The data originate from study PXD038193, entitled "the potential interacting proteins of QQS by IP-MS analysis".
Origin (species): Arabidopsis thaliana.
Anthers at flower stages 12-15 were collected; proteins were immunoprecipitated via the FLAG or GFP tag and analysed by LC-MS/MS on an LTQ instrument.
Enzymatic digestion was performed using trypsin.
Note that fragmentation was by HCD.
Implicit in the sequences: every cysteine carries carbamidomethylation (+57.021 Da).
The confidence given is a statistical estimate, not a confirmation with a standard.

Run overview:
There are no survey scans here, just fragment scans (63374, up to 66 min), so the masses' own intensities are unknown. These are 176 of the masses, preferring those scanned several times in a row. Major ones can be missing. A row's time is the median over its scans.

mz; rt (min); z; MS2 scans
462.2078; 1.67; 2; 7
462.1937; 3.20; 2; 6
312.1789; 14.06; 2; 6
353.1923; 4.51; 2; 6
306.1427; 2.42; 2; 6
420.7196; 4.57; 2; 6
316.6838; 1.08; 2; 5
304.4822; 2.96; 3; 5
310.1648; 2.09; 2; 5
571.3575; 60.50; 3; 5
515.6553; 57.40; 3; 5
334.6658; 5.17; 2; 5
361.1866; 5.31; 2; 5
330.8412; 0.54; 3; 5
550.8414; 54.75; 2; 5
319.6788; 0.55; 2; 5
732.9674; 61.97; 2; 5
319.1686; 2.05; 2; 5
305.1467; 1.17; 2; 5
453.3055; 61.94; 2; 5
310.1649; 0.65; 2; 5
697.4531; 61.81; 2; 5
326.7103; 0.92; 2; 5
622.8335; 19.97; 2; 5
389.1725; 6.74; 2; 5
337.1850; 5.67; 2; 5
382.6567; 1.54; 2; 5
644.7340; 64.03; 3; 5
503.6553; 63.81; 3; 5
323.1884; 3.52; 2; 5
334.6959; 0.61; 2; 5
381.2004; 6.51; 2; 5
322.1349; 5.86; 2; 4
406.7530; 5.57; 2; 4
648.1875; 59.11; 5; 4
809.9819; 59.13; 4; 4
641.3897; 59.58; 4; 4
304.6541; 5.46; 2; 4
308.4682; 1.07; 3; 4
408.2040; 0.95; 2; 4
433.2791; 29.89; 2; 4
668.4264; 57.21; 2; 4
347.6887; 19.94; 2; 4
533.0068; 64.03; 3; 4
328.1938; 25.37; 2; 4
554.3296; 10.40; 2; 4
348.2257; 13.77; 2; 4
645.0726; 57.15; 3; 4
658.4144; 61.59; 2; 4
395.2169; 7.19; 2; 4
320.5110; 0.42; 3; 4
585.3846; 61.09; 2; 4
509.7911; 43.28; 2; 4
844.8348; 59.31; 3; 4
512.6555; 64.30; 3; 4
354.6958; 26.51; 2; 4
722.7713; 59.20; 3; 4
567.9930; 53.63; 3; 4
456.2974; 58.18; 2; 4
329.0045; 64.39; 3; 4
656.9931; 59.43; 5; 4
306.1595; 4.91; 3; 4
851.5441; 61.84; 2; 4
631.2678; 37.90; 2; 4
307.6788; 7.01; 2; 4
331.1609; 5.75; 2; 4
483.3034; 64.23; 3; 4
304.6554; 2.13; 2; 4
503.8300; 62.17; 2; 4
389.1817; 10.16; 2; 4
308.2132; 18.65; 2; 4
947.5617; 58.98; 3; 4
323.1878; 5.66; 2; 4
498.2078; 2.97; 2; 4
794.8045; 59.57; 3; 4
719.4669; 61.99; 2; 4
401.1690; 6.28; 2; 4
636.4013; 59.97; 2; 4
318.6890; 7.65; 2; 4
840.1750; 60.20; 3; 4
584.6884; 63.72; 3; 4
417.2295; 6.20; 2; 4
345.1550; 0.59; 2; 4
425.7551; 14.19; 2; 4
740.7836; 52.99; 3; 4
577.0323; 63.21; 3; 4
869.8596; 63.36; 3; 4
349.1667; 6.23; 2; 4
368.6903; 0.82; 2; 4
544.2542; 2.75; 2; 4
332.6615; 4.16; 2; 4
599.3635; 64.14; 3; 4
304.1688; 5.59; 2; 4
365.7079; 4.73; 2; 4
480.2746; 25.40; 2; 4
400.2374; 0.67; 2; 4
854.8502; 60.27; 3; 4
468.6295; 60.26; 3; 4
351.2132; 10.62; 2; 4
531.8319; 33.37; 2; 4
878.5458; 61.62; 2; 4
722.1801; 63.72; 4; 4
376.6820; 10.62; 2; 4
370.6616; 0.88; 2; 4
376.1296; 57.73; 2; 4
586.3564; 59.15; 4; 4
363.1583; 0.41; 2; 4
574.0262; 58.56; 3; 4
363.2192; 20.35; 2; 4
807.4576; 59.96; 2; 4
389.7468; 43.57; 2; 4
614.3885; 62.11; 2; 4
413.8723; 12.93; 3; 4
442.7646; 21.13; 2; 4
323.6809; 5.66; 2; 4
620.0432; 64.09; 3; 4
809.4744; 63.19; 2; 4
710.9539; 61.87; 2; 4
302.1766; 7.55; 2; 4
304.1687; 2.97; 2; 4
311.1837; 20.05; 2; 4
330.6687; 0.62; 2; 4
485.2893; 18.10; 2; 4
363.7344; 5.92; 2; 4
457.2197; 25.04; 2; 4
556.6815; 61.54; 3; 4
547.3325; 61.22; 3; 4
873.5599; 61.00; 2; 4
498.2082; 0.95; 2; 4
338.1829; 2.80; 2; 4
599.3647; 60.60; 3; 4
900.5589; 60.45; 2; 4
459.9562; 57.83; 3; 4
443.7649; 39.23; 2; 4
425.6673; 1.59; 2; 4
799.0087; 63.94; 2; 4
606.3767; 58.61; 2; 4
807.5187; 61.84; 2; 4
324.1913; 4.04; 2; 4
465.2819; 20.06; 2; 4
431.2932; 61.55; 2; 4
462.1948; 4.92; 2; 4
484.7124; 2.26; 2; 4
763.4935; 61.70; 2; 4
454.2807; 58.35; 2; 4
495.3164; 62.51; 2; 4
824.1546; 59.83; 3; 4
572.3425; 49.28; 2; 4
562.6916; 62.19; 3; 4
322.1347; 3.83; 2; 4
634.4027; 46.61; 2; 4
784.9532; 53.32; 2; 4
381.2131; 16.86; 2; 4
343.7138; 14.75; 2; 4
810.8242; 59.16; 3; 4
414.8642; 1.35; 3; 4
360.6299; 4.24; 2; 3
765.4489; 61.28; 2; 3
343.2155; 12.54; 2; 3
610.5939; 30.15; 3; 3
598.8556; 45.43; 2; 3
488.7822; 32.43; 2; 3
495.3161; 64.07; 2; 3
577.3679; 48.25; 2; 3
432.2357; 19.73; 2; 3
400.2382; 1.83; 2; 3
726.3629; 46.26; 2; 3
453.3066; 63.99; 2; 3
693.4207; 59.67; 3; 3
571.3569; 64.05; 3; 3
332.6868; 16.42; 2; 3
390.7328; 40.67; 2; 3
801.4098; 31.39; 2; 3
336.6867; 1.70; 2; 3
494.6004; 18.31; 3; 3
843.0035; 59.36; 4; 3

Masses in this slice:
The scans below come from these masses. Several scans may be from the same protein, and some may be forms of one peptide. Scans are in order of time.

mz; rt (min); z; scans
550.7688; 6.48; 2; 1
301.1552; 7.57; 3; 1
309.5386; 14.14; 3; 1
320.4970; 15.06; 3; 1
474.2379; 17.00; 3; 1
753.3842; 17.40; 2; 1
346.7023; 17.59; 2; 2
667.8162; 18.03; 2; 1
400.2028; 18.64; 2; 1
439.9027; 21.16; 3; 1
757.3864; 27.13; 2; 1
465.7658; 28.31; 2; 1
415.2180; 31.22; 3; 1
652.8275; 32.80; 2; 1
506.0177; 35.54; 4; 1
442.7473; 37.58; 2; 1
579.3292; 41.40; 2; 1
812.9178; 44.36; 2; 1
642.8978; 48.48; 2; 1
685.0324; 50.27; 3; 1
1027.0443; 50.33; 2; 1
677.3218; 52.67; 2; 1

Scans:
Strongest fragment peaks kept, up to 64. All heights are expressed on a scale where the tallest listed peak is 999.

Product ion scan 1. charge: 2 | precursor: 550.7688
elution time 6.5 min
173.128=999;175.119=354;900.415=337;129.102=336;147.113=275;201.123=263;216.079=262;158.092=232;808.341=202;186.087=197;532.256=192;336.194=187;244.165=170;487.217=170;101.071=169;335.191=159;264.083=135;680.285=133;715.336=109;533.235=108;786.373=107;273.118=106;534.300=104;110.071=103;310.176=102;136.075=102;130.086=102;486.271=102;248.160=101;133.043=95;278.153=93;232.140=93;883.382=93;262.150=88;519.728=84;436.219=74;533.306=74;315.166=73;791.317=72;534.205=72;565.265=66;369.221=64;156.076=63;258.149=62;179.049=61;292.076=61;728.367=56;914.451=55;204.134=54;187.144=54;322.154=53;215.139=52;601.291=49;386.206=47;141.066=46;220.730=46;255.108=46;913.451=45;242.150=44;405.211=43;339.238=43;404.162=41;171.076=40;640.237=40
Peak labels: 147.113 y(1) +K, 244.165 y(2) +P, 486.271 y(4) +NQ, 601.291 y(5) +D, 715.336 y(6) +N, 786.373 y(7) +A, 900.415 y(8) +N, 201.123 b(2) +TV, 315.166 b(3) +N, 386.206 b(4) +A, 129.102 y(1)-H2O, 130.086 y(1)-NH3, 883.382 y(8)-NH3, 173.128 a(2), 101.071 imm(Q)
Leading candidate: TVNANDNQPK (confidence 0.99)
From: Small ribosomal subunit protein bS16m/bS16c (RPS16-2, Q9LTS6)

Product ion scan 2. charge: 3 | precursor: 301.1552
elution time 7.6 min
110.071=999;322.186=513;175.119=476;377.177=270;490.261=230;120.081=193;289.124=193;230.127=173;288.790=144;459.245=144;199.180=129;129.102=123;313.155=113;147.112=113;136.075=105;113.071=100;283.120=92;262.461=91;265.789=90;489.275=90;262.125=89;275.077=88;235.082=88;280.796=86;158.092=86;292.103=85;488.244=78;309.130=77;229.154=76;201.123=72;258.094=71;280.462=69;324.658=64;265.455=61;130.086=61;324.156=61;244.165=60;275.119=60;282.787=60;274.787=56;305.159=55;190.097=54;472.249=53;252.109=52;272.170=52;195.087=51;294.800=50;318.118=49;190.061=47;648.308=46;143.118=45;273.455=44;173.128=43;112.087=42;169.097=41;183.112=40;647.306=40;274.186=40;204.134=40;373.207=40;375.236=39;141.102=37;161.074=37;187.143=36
Peak labels: 175.119 y(1) +R, 272.170 y(2) +P, 488.244 y(4) +ES, 313.155 y(5)++ +H, 158.092 y(1)-NH3, 110.071 imm(H), 112.087 imm(R-NH3), 136.075 imm(Y)
Leading candidate: LYHESPR (confidence 0.90)
From: NADPH-dependent thioredoxin reductase 3 (NTRC, O22229)

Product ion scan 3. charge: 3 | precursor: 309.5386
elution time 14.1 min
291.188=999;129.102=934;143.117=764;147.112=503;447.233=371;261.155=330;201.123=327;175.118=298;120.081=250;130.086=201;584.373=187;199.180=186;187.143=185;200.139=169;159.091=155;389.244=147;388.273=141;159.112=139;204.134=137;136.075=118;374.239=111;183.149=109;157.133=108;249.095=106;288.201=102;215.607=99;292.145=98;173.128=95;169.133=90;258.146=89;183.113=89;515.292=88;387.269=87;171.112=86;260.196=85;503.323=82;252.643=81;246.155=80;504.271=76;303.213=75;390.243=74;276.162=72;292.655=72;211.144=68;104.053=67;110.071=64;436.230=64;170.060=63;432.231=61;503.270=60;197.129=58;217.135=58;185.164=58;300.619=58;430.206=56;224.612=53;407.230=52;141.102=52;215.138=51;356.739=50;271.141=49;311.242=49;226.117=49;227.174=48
Peak labels: 147.112 y(1) +K, 261.155 y(2) +N, 374.239 y(3) +L, 584.373 y(5) +PI, 356.739 y(6)++ +K, 215.138 b(2) +TL, 129.102 y(1)-H2O, 130.086 y(1)-NH3, 197.129 b(2)-H2O, 187.143 a(2)
Leading candidate: TLKPILNK (confidence 0.99)
From: NADPH-dependent thioredoxin reductase 3 (NTRC, O22229)

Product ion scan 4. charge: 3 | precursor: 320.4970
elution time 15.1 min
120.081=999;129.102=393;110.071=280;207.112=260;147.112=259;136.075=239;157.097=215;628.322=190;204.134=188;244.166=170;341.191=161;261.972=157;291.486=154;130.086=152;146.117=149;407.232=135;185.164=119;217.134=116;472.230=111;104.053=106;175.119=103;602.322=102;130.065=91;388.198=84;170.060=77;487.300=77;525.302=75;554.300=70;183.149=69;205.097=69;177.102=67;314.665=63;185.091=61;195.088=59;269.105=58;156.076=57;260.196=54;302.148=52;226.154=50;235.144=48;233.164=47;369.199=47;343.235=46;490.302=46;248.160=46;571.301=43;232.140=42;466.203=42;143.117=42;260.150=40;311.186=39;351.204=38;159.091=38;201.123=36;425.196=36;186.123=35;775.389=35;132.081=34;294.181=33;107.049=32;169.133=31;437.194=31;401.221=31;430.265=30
Peak labels: 147.112 y(1) +K, 204.134 y(2) +G, 341.191 y(3) +H, 472.230 y(4) +M, 571.301 y(5) +V, 628.322 y(6) +G, 314.665 y(6)++, 775.389 y(7) +F, 388.198 y(7)++, 291.486 y(8)+++ +P, 185.091 b(2) +SP, 129.102 y(1)-H2O, 130.086 y(1)-NH3, 186.123 y(2)-H2O, 157.097 a(2), 177.102 internal FG-CO, 195.088 internal HG, 205.097 internal FG, 269.105 internal MH, 302.148 internal PFG, 425.196 internal GVMH, 104.053 imm(M), 110.071 imm(H), 120.081 imm(F)
Leading candidate: SPFGVMHGK (confidence 0.99)
From: Anthranilate synthase beta subunit 1, chloroplastic (ASB1, Q42565) (or a close relative)

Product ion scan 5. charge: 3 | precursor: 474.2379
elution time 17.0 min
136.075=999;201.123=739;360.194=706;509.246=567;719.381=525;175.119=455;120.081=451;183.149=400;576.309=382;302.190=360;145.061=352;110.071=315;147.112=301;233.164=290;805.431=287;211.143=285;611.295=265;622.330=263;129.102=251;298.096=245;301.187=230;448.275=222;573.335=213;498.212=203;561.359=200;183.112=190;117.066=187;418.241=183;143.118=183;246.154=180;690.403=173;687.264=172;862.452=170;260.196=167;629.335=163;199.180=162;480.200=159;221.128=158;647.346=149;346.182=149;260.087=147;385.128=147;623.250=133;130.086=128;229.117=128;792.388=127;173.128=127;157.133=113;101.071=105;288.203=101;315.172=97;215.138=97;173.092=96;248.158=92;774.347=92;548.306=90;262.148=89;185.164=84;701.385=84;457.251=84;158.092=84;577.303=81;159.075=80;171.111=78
Peak labels: 175.119 y(1) +R, 246.154 y(2) +A, 418.241 y(4) +AT, 576.309 y(6) +TG, 647.346 y(7) +A, 298.096 b(2) +CH, 385.128 b(3) +S, 498.212 b(4) +I, 611.295 b(5) +I, 158.092 y(1)-NH3, 457.251 y(5)-H2O, 629.335 y(7)-H2O, 315.172 y(7)-H2O++, 480.200 b(4)-H2O, 110.071 imm(H), 136.075 imm(Y)
Leading candidate: CHSIIYATGATAR (confidence 0.99)
From: NADPH-dependent thioredoxin reductase 3 (NTRC, O22229)

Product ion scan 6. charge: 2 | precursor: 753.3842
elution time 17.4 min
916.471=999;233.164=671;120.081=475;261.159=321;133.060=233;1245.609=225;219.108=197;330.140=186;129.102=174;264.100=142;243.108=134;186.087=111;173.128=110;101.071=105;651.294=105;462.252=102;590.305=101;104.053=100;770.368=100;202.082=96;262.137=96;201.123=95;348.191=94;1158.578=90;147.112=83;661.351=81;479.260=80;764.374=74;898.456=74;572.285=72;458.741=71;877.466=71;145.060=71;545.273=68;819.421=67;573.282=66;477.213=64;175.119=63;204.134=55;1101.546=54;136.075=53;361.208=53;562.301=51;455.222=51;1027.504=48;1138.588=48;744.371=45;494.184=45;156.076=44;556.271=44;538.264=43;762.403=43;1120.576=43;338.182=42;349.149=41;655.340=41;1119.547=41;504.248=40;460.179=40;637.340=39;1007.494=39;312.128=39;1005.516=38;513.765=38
Peak labels: 147.112 y(1) +K, 262.137 y(2) +D, 361.208 y(3) +V, 462.252 y(4) +T, 661.351 y(6) +AQ, 762.403 y(7) +T, 819.421 y(8) +G, 916.471 y(9) +P, 458.741 y(9)++, 1101.546 y(11) +GQ, 1158.578 y(12) +G, 1245.609 y(13) +S, 261.159 b(2) +FL, 348.191 b(3) +S, 744.371 b(8), 129.102 y(1)-H2O, 573.282 y(5)-NH3, 513.765 y(10)-H2O++, 572.285 b(6)-H2O, 233.164 a(2), 145.060 internal SG, 173.128 internal LS-CO, 186.087 internal GQ, 201.123 internal LS, 202.082 internal SGG, 243.108 internal GGQ, 330.140 internal SGGQ, 455.222 internal PGTAQ, 556.271 internal PGTAQT, 101.071 imm(Q), 120.081 imm(F)
Leading candidate: FLSGGQPGTAQTVDK (confidence 0.99)
From: Peroxisomal membrane protein 11E (PEX11E, Q84JW1)

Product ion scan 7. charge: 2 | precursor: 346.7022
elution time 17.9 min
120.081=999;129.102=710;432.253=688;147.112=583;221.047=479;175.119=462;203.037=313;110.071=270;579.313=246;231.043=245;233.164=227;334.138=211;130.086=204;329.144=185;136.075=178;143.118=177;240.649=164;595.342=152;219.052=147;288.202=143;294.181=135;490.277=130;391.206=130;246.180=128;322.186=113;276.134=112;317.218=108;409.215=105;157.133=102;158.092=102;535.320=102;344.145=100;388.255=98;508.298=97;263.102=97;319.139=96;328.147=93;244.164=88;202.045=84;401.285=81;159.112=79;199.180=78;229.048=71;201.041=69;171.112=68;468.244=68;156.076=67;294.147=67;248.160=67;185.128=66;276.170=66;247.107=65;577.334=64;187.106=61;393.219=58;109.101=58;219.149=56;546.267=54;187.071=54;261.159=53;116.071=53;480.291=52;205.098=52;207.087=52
Peak labels: no assignments
Leading candidate: unknown

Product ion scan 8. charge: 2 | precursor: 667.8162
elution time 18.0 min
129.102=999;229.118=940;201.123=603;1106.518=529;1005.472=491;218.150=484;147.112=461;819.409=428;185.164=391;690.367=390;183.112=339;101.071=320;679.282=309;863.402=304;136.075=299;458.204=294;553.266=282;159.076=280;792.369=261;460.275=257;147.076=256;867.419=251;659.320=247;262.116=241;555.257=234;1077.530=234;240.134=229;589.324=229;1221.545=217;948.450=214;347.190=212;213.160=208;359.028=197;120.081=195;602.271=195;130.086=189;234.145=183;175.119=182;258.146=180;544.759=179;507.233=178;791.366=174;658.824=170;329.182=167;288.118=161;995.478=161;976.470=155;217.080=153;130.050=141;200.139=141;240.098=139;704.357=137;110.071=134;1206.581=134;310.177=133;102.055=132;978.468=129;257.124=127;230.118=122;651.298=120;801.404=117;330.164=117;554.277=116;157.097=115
Peak labels: 147.112 y(1) +K, 218.150 y(2) +A, 347.190 y(3) +E, 460.275 y(4) +L, 589.324 y(5) +E, 690.367 y(6) +T, 819.409 y(7) +E, 948.450 y(8) +E, 1005.472 y(9) +G, 1106.518 y(10) +T, 1221.545 y(11) +D, 229.118 b(2) +LD, 330.164 b(3) +T, 129.102 y(1)-H2O, 130.086 y(1)-NH3, 200.139 y(2)-H2O, 329.182 y(3)-H2O, 801.404 y(7)-H2O, 544.759 y(10)-H2O++, 602.271 y(11)-H2O++, 201.123 a(2), 159.076 internal TG, 217.080 internal DT, 288.118 internal TGE, 102.055 imm(E)
Leading candidate: LDTGEETELEAK (confidence 0.90)
From: NADPH-dependent thioredoxin reductase 3 (NTRC, O22229)

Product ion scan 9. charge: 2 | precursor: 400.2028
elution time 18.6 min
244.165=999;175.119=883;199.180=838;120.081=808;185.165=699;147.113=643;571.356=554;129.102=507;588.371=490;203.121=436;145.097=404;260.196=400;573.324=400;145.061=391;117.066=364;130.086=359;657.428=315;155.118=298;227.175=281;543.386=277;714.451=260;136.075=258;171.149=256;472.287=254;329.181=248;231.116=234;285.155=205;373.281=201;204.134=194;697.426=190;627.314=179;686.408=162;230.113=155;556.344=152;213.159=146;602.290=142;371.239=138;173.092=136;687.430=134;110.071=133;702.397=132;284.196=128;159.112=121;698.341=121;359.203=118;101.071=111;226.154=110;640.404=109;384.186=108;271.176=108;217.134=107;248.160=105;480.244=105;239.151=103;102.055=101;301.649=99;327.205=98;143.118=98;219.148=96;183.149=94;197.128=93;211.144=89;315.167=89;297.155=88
Peak labels: 147.113 y(1) +K, 204.134 y(2) +G, 480.244 y(4) +FE, 627.314 y(5) +F, 698.341 y(6) +A, 173.092 b(2) +TA, 129.102 y(1)-H2O, 130.086 y(1)-NH3, 315.167 y(3)-H2O, 145.097 a(2), 102.055 imm(E), 120.081 imm(F)
Leading candidate: TAFFEGK (confidence 0.99)
From: tRNA-dihydrouridine(47) synthase [NAD(P)(+)]-like (At4g38890, Q9T0J6)

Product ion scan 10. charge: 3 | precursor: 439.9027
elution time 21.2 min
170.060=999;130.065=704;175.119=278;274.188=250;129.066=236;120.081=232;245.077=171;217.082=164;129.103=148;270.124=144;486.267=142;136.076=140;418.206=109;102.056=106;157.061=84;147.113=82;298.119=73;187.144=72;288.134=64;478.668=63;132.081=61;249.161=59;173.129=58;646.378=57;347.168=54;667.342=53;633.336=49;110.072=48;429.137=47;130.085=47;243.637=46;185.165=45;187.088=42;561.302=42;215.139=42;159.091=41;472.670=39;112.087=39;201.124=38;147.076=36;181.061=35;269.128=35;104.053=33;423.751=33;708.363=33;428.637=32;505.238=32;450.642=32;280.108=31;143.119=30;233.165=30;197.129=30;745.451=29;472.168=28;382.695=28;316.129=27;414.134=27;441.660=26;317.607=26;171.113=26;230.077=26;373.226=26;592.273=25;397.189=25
Peak labels: 147.113 y(1) +K, 646.378 y(5), 745.451 y(6) +V, 373.226 y(6)++, 423.751 y(7)++ +T, 230.077 b(2) +ND, 129.103 y(1)-H2O, 130.085 y(1)-NH3, 102.056 imm(E)
Leading candidate: NDELTVEELKK (confidence 0.90)
From: Anthranilate synthase beta subunit 1, chloroplastic (ASB1, Q42565)

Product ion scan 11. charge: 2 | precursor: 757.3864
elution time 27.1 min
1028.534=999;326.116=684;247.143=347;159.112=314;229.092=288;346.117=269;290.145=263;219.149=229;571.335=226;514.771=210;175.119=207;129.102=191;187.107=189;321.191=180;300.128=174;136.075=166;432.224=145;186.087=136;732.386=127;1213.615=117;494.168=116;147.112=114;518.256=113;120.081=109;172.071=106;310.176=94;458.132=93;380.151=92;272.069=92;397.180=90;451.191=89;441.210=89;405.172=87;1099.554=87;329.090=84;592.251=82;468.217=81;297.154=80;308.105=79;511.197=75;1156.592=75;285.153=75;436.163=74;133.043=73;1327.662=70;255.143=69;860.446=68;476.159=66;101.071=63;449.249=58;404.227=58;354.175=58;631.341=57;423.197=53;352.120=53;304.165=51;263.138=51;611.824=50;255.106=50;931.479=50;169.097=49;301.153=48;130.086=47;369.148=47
Peak labels: 175.119 y(1) +R, 290.145 y(2) +D, 405.172 y(3) +D, 518.256 y(4) +L, 631.341 y(5) +I, 732.386 y(6) +T, 860.446 y(7) +Q, 931.479 y(8) +A, 1028.534 y(9) +P, 514.771 y(9)++, 1156.592 y(11) +GA, 1213.615 y(12) +G, 1327.662 y(13) +N, 187.107 b(2) +SV, 301.153 b(3) +N, 169.097 b(2)-H2O, 397.180 b(5)-H2O, 468.217 b(6)-H2O, 159.112 a(2), 186.087 internal GGA, 229.092 internal NGG, 297.154 internal PAQ, 300.128 internal NGGA, 101.071 imm(Q)
Leading candidate: SVNGGAPAQTILDDR (confidence 0.99)
From: Dynein light chain (DL4005W, Q84VW0)

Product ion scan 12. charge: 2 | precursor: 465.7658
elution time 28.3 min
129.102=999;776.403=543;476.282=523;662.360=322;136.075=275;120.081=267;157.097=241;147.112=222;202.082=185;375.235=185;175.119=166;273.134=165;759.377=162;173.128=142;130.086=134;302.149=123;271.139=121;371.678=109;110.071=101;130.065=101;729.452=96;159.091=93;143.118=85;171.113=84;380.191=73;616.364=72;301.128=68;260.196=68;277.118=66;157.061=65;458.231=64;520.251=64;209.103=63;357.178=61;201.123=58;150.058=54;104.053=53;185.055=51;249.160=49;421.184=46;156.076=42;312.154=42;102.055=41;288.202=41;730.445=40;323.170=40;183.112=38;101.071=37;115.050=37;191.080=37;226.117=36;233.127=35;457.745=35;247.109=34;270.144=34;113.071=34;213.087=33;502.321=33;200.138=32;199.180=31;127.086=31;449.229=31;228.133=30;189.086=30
Peak labels: 147.112 y(1) +K, 260.196 y(2) +I, 616.364 y(5) +ENL, 729.452 y(6) +L, 202.082 b(2) +SN, 129.102 y(1)-H2O, 130.086 y(1)-NH3, 185.055 b(2)-NH3, 102.055 imm(E)
Leading candidate: SNLENLIK (confidence 0.30) or SNINELLK (confidence 0.20) or SNLNELLK (confidence 0.20)

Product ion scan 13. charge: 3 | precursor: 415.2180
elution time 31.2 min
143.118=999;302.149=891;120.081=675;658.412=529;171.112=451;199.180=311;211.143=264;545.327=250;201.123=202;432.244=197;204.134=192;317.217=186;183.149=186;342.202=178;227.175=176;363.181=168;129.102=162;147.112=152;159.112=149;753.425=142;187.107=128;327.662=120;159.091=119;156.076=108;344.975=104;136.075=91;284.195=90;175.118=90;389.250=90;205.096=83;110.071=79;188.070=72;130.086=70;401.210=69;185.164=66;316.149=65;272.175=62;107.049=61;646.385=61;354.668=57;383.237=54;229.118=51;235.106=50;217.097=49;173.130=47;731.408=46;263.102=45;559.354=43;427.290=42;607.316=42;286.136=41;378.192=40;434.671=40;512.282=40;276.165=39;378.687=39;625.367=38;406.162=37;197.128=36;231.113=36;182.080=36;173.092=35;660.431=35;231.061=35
Peak labels: 147.112 y(1) +K, 383.237 y(3) +HV, 512.282 y(4) +E, 625.367 y(5) +L, 753.425 y(7) +GA, 263.102 b(2) +FD, 129.102 y(1)-H2O, 130.086 y(1)-NH3, 235.106 a(2), 110.071 imm(H), 120.081 imm(F)
Leading candidate: FDDIGALEHVK (confidence 0.90)
From: P-loop containing nucleoside triphosphate hydrolases superfamily protein (At3g19740, F4JCC9)

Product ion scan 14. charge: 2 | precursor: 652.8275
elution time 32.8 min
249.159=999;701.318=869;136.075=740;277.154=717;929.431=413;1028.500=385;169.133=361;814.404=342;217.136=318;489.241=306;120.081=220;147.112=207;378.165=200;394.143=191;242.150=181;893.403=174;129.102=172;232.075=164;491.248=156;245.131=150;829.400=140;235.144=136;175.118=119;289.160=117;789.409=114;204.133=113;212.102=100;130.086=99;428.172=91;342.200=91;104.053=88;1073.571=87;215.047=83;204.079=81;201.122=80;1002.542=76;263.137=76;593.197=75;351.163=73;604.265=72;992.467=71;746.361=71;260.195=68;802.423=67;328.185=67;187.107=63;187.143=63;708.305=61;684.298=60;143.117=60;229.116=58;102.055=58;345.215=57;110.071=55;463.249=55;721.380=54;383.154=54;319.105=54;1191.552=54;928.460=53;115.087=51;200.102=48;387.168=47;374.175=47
Peak labels: 175.118 y(1) +R, 289.160 y(2) +N, 489.241 y(4) +AE, 604.265 y(5) +D, 701.318 y(6) +P, 351.163 y(6)++, 814.404 y(7) +L, 929.431 y(8) +D, 1028.500 y(9) +V, 1191.552 y(10) +Y, 277.154 b(2) +IY, 491.248 b(4) +VD, 684.298 y(6)-NH3, 249.159 a(2), 201.122 internal DL-CO, 229.116 internal DL, 235.144 internal YV-CO, 263.137 internal YV, 328.185 internal VDL, 378.165 internal YVD, 102.055 imm(E), 136.075 imm(Y)
Leading candidate: IYVDLPDAENR (confidence 0.99)
From: P-loop containing nucleoside triphosphate hydrolases superfamily protein (At3g19740, F4JCC9)

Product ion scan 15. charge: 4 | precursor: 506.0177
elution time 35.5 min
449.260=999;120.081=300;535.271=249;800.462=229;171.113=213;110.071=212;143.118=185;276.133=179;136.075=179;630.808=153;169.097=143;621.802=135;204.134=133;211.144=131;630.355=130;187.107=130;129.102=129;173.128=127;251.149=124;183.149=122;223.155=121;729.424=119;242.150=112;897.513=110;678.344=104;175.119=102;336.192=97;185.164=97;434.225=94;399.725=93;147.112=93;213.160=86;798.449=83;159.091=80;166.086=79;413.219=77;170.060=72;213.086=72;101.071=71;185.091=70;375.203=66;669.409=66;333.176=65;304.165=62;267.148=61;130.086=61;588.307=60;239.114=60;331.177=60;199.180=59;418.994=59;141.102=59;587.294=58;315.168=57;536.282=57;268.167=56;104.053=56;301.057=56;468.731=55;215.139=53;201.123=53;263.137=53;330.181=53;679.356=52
Peak labels: 147.112 y(1) +K, 204.134 y(2) +G, 333.176 y(3) +E, 434.225 y(4) +T, 535.271 y(5) +T, 251.149 b(2) +HI, 587.294 b(10)++, 630.808 b(11)++ +S, 129.102 y(1)-H2O, 130.086 y(1)-NH3, 187.107 y(2)-NH3, 315.168 y(3)-H2O, 621.802 b(11)-H2O++, 678.344 b(12)-H2O++, 223.155 a(2), 375.203 internal VQF, 101.071 imm(Q), 110.071 imm(H), 120.081 imm(F)
Leading candidate: HIQGVQFHPESIITTEGK (confidence 0.90)
From: Anthranilate synthase beta subunit 1, chloroplastic (ASB1, Q42565) (or a close relative)
Likely also present: IPAVQDLVR (2+), giving 175.119 y(1), 211.144 b(2), 630.355 y(5), 729.424 y(6), 800.462 y(7), 897.513 y(8)

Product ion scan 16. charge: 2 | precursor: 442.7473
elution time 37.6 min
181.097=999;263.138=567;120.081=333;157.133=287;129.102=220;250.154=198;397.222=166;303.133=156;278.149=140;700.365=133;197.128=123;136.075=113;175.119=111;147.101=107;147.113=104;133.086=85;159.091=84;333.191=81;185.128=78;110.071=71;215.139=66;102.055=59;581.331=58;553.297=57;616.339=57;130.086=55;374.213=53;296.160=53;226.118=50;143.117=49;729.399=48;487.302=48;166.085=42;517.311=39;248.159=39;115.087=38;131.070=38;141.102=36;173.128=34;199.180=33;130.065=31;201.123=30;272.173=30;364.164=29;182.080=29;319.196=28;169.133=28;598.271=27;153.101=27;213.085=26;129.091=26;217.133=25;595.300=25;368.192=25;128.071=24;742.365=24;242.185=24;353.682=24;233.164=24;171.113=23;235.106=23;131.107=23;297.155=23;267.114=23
Peak labels: 147.113 y(1) +K, 248.159 y(2) +T, 319.196 y(3) +A, 553.297 y(5) +SF, 700.365 y(6) +F, 185.128 b(2) +AL, 129.102 y(1)-H2O, 130.086 y(1)-NH3, 157.133 a(2), 120.081 imm(F)
Leading candidate: ALFSFATK (confidence 0.75)
From: a variant or close relative of P-loop containing nucleoside triphosphate hydrolases superfamily protein (At3g19740, F4JCC9), if the peptide is right

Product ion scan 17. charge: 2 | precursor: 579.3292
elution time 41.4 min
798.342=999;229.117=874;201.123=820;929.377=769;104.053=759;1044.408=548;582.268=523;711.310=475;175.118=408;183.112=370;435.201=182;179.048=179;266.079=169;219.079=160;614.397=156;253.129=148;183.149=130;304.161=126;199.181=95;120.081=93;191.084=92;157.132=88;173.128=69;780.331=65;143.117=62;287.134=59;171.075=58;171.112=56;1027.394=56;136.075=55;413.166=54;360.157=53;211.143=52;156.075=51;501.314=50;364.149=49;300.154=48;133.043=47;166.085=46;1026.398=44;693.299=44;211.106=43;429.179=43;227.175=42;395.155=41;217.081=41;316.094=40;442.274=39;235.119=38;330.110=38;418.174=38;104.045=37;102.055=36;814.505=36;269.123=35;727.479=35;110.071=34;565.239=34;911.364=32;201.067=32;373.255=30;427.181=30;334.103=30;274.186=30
Peak labels: 175.118 y(1) +R, 274.186 y(2) +V, 373.255 y(3) +V, 501.314 y(4) +Q, 614.397 y(5) +L, 727.479 y(6) +I, 814.505 y(7) +S, 229.117 b(2) +EV, 211.106 b(2)-H2O, 413.166 b(4)-H2O, 102.055 a(1), 201.123 a(2)
Leading candidate: EVDSILQVVR (confidence 0.99)
From: Obg-like ATPase 1 (ENGD-2, F4I3J0)
Likely also present: LDMSEFMER (2+), giving 304.161 y(2), 360.157 b(3), 435.201 y(3), 582.268 y(4), 711.310 y(5), 798.342 y(6), 929.377 y(7), 1044.408 y(8)

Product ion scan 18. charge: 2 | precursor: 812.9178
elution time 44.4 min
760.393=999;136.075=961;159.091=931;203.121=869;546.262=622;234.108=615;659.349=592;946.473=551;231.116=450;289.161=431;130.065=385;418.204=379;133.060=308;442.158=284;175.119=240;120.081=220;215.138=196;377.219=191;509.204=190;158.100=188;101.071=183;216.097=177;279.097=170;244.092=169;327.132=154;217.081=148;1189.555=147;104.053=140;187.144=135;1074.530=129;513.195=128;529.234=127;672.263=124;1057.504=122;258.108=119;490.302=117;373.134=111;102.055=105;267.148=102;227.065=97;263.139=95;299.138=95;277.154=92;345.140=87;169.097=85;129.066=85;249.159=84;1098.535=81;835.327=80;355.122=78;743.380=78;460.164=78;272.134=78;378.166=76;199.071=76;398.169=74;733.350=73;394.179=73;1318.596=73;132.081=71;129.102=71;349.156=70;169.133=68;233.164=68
Peak labels: 133.060 y(1) +N, 234.108 y(2) +T, 733.350 b(6), 216.097 y(2)-H2O, 217.081 y(2)-NH3, 1098.535 b(10)-NH3, 233.164 a(2), 101.071 imm(Q), 102.055 imm(E), 120.081 imm(F), 136.075 imm(Y)
Leading candidate: LFQENTPSVVYITN (confidence 0.60)
From: Protease Do-like 1, chloroplastic (DEGP1, O22609), if the peptide is right

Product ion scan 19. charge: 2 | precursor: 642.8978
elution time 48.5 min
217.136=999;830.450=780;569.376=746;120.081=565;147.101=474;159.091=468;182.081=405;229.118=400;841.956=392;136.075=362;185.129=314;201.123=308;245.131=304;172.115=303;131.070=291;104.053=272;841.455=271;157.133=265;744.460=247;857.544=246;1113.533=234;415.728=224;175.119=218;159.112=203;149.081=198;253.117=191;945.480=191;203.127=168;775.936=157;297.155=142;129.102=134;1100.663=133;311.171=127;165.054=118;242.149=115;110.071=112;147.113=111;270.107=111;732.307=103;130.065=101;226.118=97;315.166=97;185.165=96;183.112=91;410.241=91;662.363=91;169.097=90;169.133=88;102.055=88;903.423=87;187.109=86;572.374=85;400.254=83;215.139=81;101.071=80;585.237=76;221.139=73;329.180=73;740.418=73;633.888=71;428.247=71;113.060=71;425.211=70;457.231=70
Peak labels: 147.113 y(1) +K, 572.374 y(6), 744.460 y(8) +TA, 857.544 y(9) +I, 1100.663 y(12) +GSV, 185.129 b(2) +IA, 242.149 b(3) +G, 329.180 b(4) +S, 428.247 b(5) +V, 129.102 y(1)-H2O, 201.123 y(2)-NH3, 311.171 b(4)-H2O, 410.241 b(5)-H2O, 157.133 a(2), 400.254 a(5), 633.888 prec-H2O++
Leading candidate: IAGSVITAGLALAK (confidence 0.99)
From: GDSL esterase/lipase At4g10955 (At4g10955, Q680C0)
Likely also present: LDIDPASITWR (2+), giving 175.119 y(1), 229.118 b(2), 457.231 b(4), 662.363 y(5), 830.450 y(7), 945.480 y(8)

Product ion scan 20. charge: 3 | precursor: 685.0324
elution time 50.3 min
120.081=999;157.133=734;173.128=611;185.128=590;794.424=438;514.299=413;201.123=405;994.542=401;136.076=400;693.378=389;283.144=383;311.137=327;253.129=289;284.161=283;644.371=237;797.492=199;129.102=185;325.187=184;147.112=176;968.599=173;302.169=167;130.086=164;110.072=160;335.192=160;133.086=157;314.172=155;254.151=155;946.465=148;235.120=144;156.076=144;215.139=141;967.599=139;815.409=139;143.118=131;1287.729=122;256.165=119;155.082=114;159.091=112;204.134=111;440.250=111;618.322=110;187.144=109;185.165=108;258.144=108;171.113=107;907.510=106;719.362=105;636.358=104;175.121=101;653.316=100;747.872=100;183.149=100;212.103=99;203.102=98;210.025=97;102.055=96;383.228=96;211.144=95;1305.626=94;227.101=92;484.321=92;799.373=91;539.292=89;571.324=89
Peak labels: 147.112 y(1) +K, 335.192 y(3) +TS, 636.358 y(6) +STL, 693.378 y(7) +G, 794.424 y(8) +T, 907.510 y(9) +I, 994.542 y(10) +S, 185.128 b(2) +AL, 256.165 b(3) +A, 946.465 b(10), 129.102 y(1)-H2O, 130.086 y(1)-NH3, 157.133 a(2), 284.161 internal SIT-H2O, 302.169 internal SIT, 102.055 imm(E), 120.081 imm(F)
Leading candidate: ALATEAGANFISITGSTLTSK (confidence 0.99)
From: P-loop containing nucleoside triphosphate hydrolases superfamily protein (At3g19740, F4JCC9)

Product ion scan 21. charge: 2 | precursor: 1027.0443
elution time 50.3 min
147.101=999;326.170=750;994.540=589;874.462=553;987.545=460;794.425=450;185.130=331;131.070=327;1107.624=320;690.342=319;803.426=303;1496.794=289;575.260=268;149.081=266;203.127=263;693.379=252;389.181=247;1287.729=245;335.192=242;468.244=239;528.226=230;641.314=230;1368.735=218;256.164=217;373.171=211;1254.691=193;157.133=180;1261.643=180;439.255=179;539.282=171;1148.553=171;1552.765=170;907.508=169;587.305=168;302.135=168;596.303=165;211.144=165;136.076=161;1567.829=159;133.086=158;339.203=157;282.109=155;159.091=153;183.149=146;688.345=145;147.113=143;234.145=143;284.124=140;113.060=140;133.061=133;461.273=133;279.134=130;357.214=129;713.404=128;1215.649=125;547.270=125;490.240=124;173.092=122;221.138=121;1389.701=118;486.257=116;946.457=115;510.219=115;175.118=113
Same neutral mass as scan 20, at another charge and at about the same time. Shared peaks include scan 20's b(3), b(10), y(1), y(3), y(7), y(8), y(9) and y(10).
Peak labels: 147.113 y(1) +K, 234.145 y(2) +S, 335.192 y(3) +T, 693.379 y(7), 794.425 y(8) +T, 907.508 y(9) +I, 994.540 y(10) +S, 1107.624 y(11) +I, 1254.691 y(12) +F, 1368.735 y(13) +N, 1496.794 y(15) +GA, 1567.829 y(16) +A, 185.130 b(2) +AL, 256.164 b(3) +A, 357.214 b(4) +T, 486.257 b(5) +E, 946.457 b(10), 339.203 b(4)-H2O, 468.244 b(5)-H2O, 539.282 b(6)-H2O, 596.303 b(7)-H2O, 157.133 a(2), 284.124 internal ATE-H2O, 302.135 internal ATE, 373.171 internal ATEA, 461.273 internal FISI
Leading candidate: ALATEAGANFISITGSTLTSK (confidence 0.99)
From: P-loop containing nucleoside triphosphate hydrolases superfamily protein (At3g19740, F4JCC9)

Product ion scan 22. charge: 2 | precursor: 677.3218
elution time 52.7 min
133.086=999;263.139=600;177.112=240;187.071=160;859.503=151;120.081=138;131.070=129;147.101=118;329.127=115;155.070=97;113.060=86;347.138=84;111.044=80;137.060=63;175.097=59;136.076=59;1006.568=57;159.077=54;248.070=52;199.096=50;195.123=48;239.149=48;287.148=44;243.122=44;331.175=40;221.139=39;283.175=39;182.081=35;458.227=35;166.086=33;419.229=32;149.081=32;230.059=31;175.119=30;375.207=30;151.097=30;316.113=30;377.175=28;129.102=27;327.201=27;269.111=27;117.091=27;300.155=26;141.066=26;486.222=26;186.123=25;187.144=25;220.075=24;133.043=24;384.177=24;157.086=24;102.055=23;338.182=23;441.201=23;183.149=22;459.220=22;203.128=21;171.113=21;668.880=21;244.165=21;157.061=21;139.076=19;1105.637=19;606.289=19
Peak labels: 166.086 y(1) +F, 263.139 y(2) +P, 187.071 b(2) +GE, 316.113 b(3) +E, 486.222 b(5) +GL, 159.077 a(2), 458.227 a(5), 300.155 internal EGL, 102.055 imm(E), 120.081 imm(F)
Leading candidate: GEEGLFSGLSNPF (confidence 0.99)
From: Anthranilate synthase beta subunit 1, chloroplastic (ASB1, Q42565) (or a close relative)

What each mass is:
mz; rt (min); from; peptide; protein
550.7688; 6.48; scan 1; TVNANDNQPK; RPS16-2
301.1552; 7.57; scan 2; LYHESPR; NTRC
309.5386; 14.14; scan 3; TLKPILNK; NTRC
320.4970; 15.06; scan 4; SPFGVMHGK; ASB1 (or a close relative)
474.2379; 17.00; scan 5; CHSIIYATGATAR; NTRC
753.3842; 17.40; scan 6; FLSGGQPGTAQTVDK; PEX11E
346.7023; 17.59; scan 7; no label; -
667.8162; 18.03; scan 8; LDTGEETELEAK; NTRC
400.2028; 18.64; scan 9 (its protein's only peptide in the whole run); TAFFEGK; At4g38890 (rests on one peptide)
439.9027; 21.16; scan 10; NDELTVEELKK; ASB1
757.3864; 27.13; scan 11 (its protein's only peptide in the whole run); SVNGGAPAQTILDDR; Dynein light chain (Q84VW0) (rests on one peptide)
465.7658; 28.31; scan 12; SNLENLIK (only a guess); -
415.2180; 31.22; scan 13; FDDIGALEHVK; P-loop containing nucleoside triphosphate hydrolases superfamily protein (F4JCC9)
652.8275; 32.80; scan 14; IYVDLPDAENR; P-loop containing nucleoside triphosphate hydrolases superfamily protein (F4JCC9)
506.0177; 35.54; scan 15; HIQGVQFHPESIITTEGK; ASB1 (or a close relative)
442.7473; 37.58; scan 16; ALFSFATK (uncertain); a variant or close relative of P-loop containing nucleoside triphosphate hydrolases superfamily protein (F4JCC9), if the peptide is right
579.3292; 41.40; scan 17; EVDSILQVVR; ENGD-2
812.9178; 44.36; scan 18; LFQENTPSVVYITN (uncertain); DEGP1, if the peptide is right
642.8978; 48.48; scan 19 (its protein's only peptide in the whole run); IAGSVITAGLALAK; At4g10955 (rests on one peptide)
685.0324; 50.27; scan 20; ALATEAGANFISITGSTLTSK; P-loop containing nucleoside triphosphate hydrolases superfamily protein (F4JCC9)
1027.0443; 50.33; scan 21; ALATEAGANFISITGSTLTSK; P-loop containing nucleoside triphosphate hydrolases superfamily protein (F4JCC9)
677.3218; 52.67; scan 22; GEEGLFSGLSNPF; ASB1 (or a close relative)

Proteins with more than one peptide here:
- Scans 2, 3, 5 and 8: 4 peptides of NADPH-dependent thioredoxin reductase 3 (NTRC, O22229). These scans cover residues 187-199, 307-318, 437-443 and 459-466 of its 529 residues.
- Scans 4, 10, 15 and 22: 4 peptides of Anthranilate synthase beta subunit 1, chloroplastic (ASB1, Q42565). These scans cover residues 104-114, 169-177, 187-199 and 240-257 of its 276 residues. 3 of the peptides could also come from a close relative.
- Scans 13, 14, 20 and 21: 3 peptides of P-loop containing nucleoside triphosphate hydrolases superfamily protein (At3g19740, F4JCC9). These scans cover residues 703-713, 758-778 and 869-879 of its 993 residues. Scan 16 may belong here too.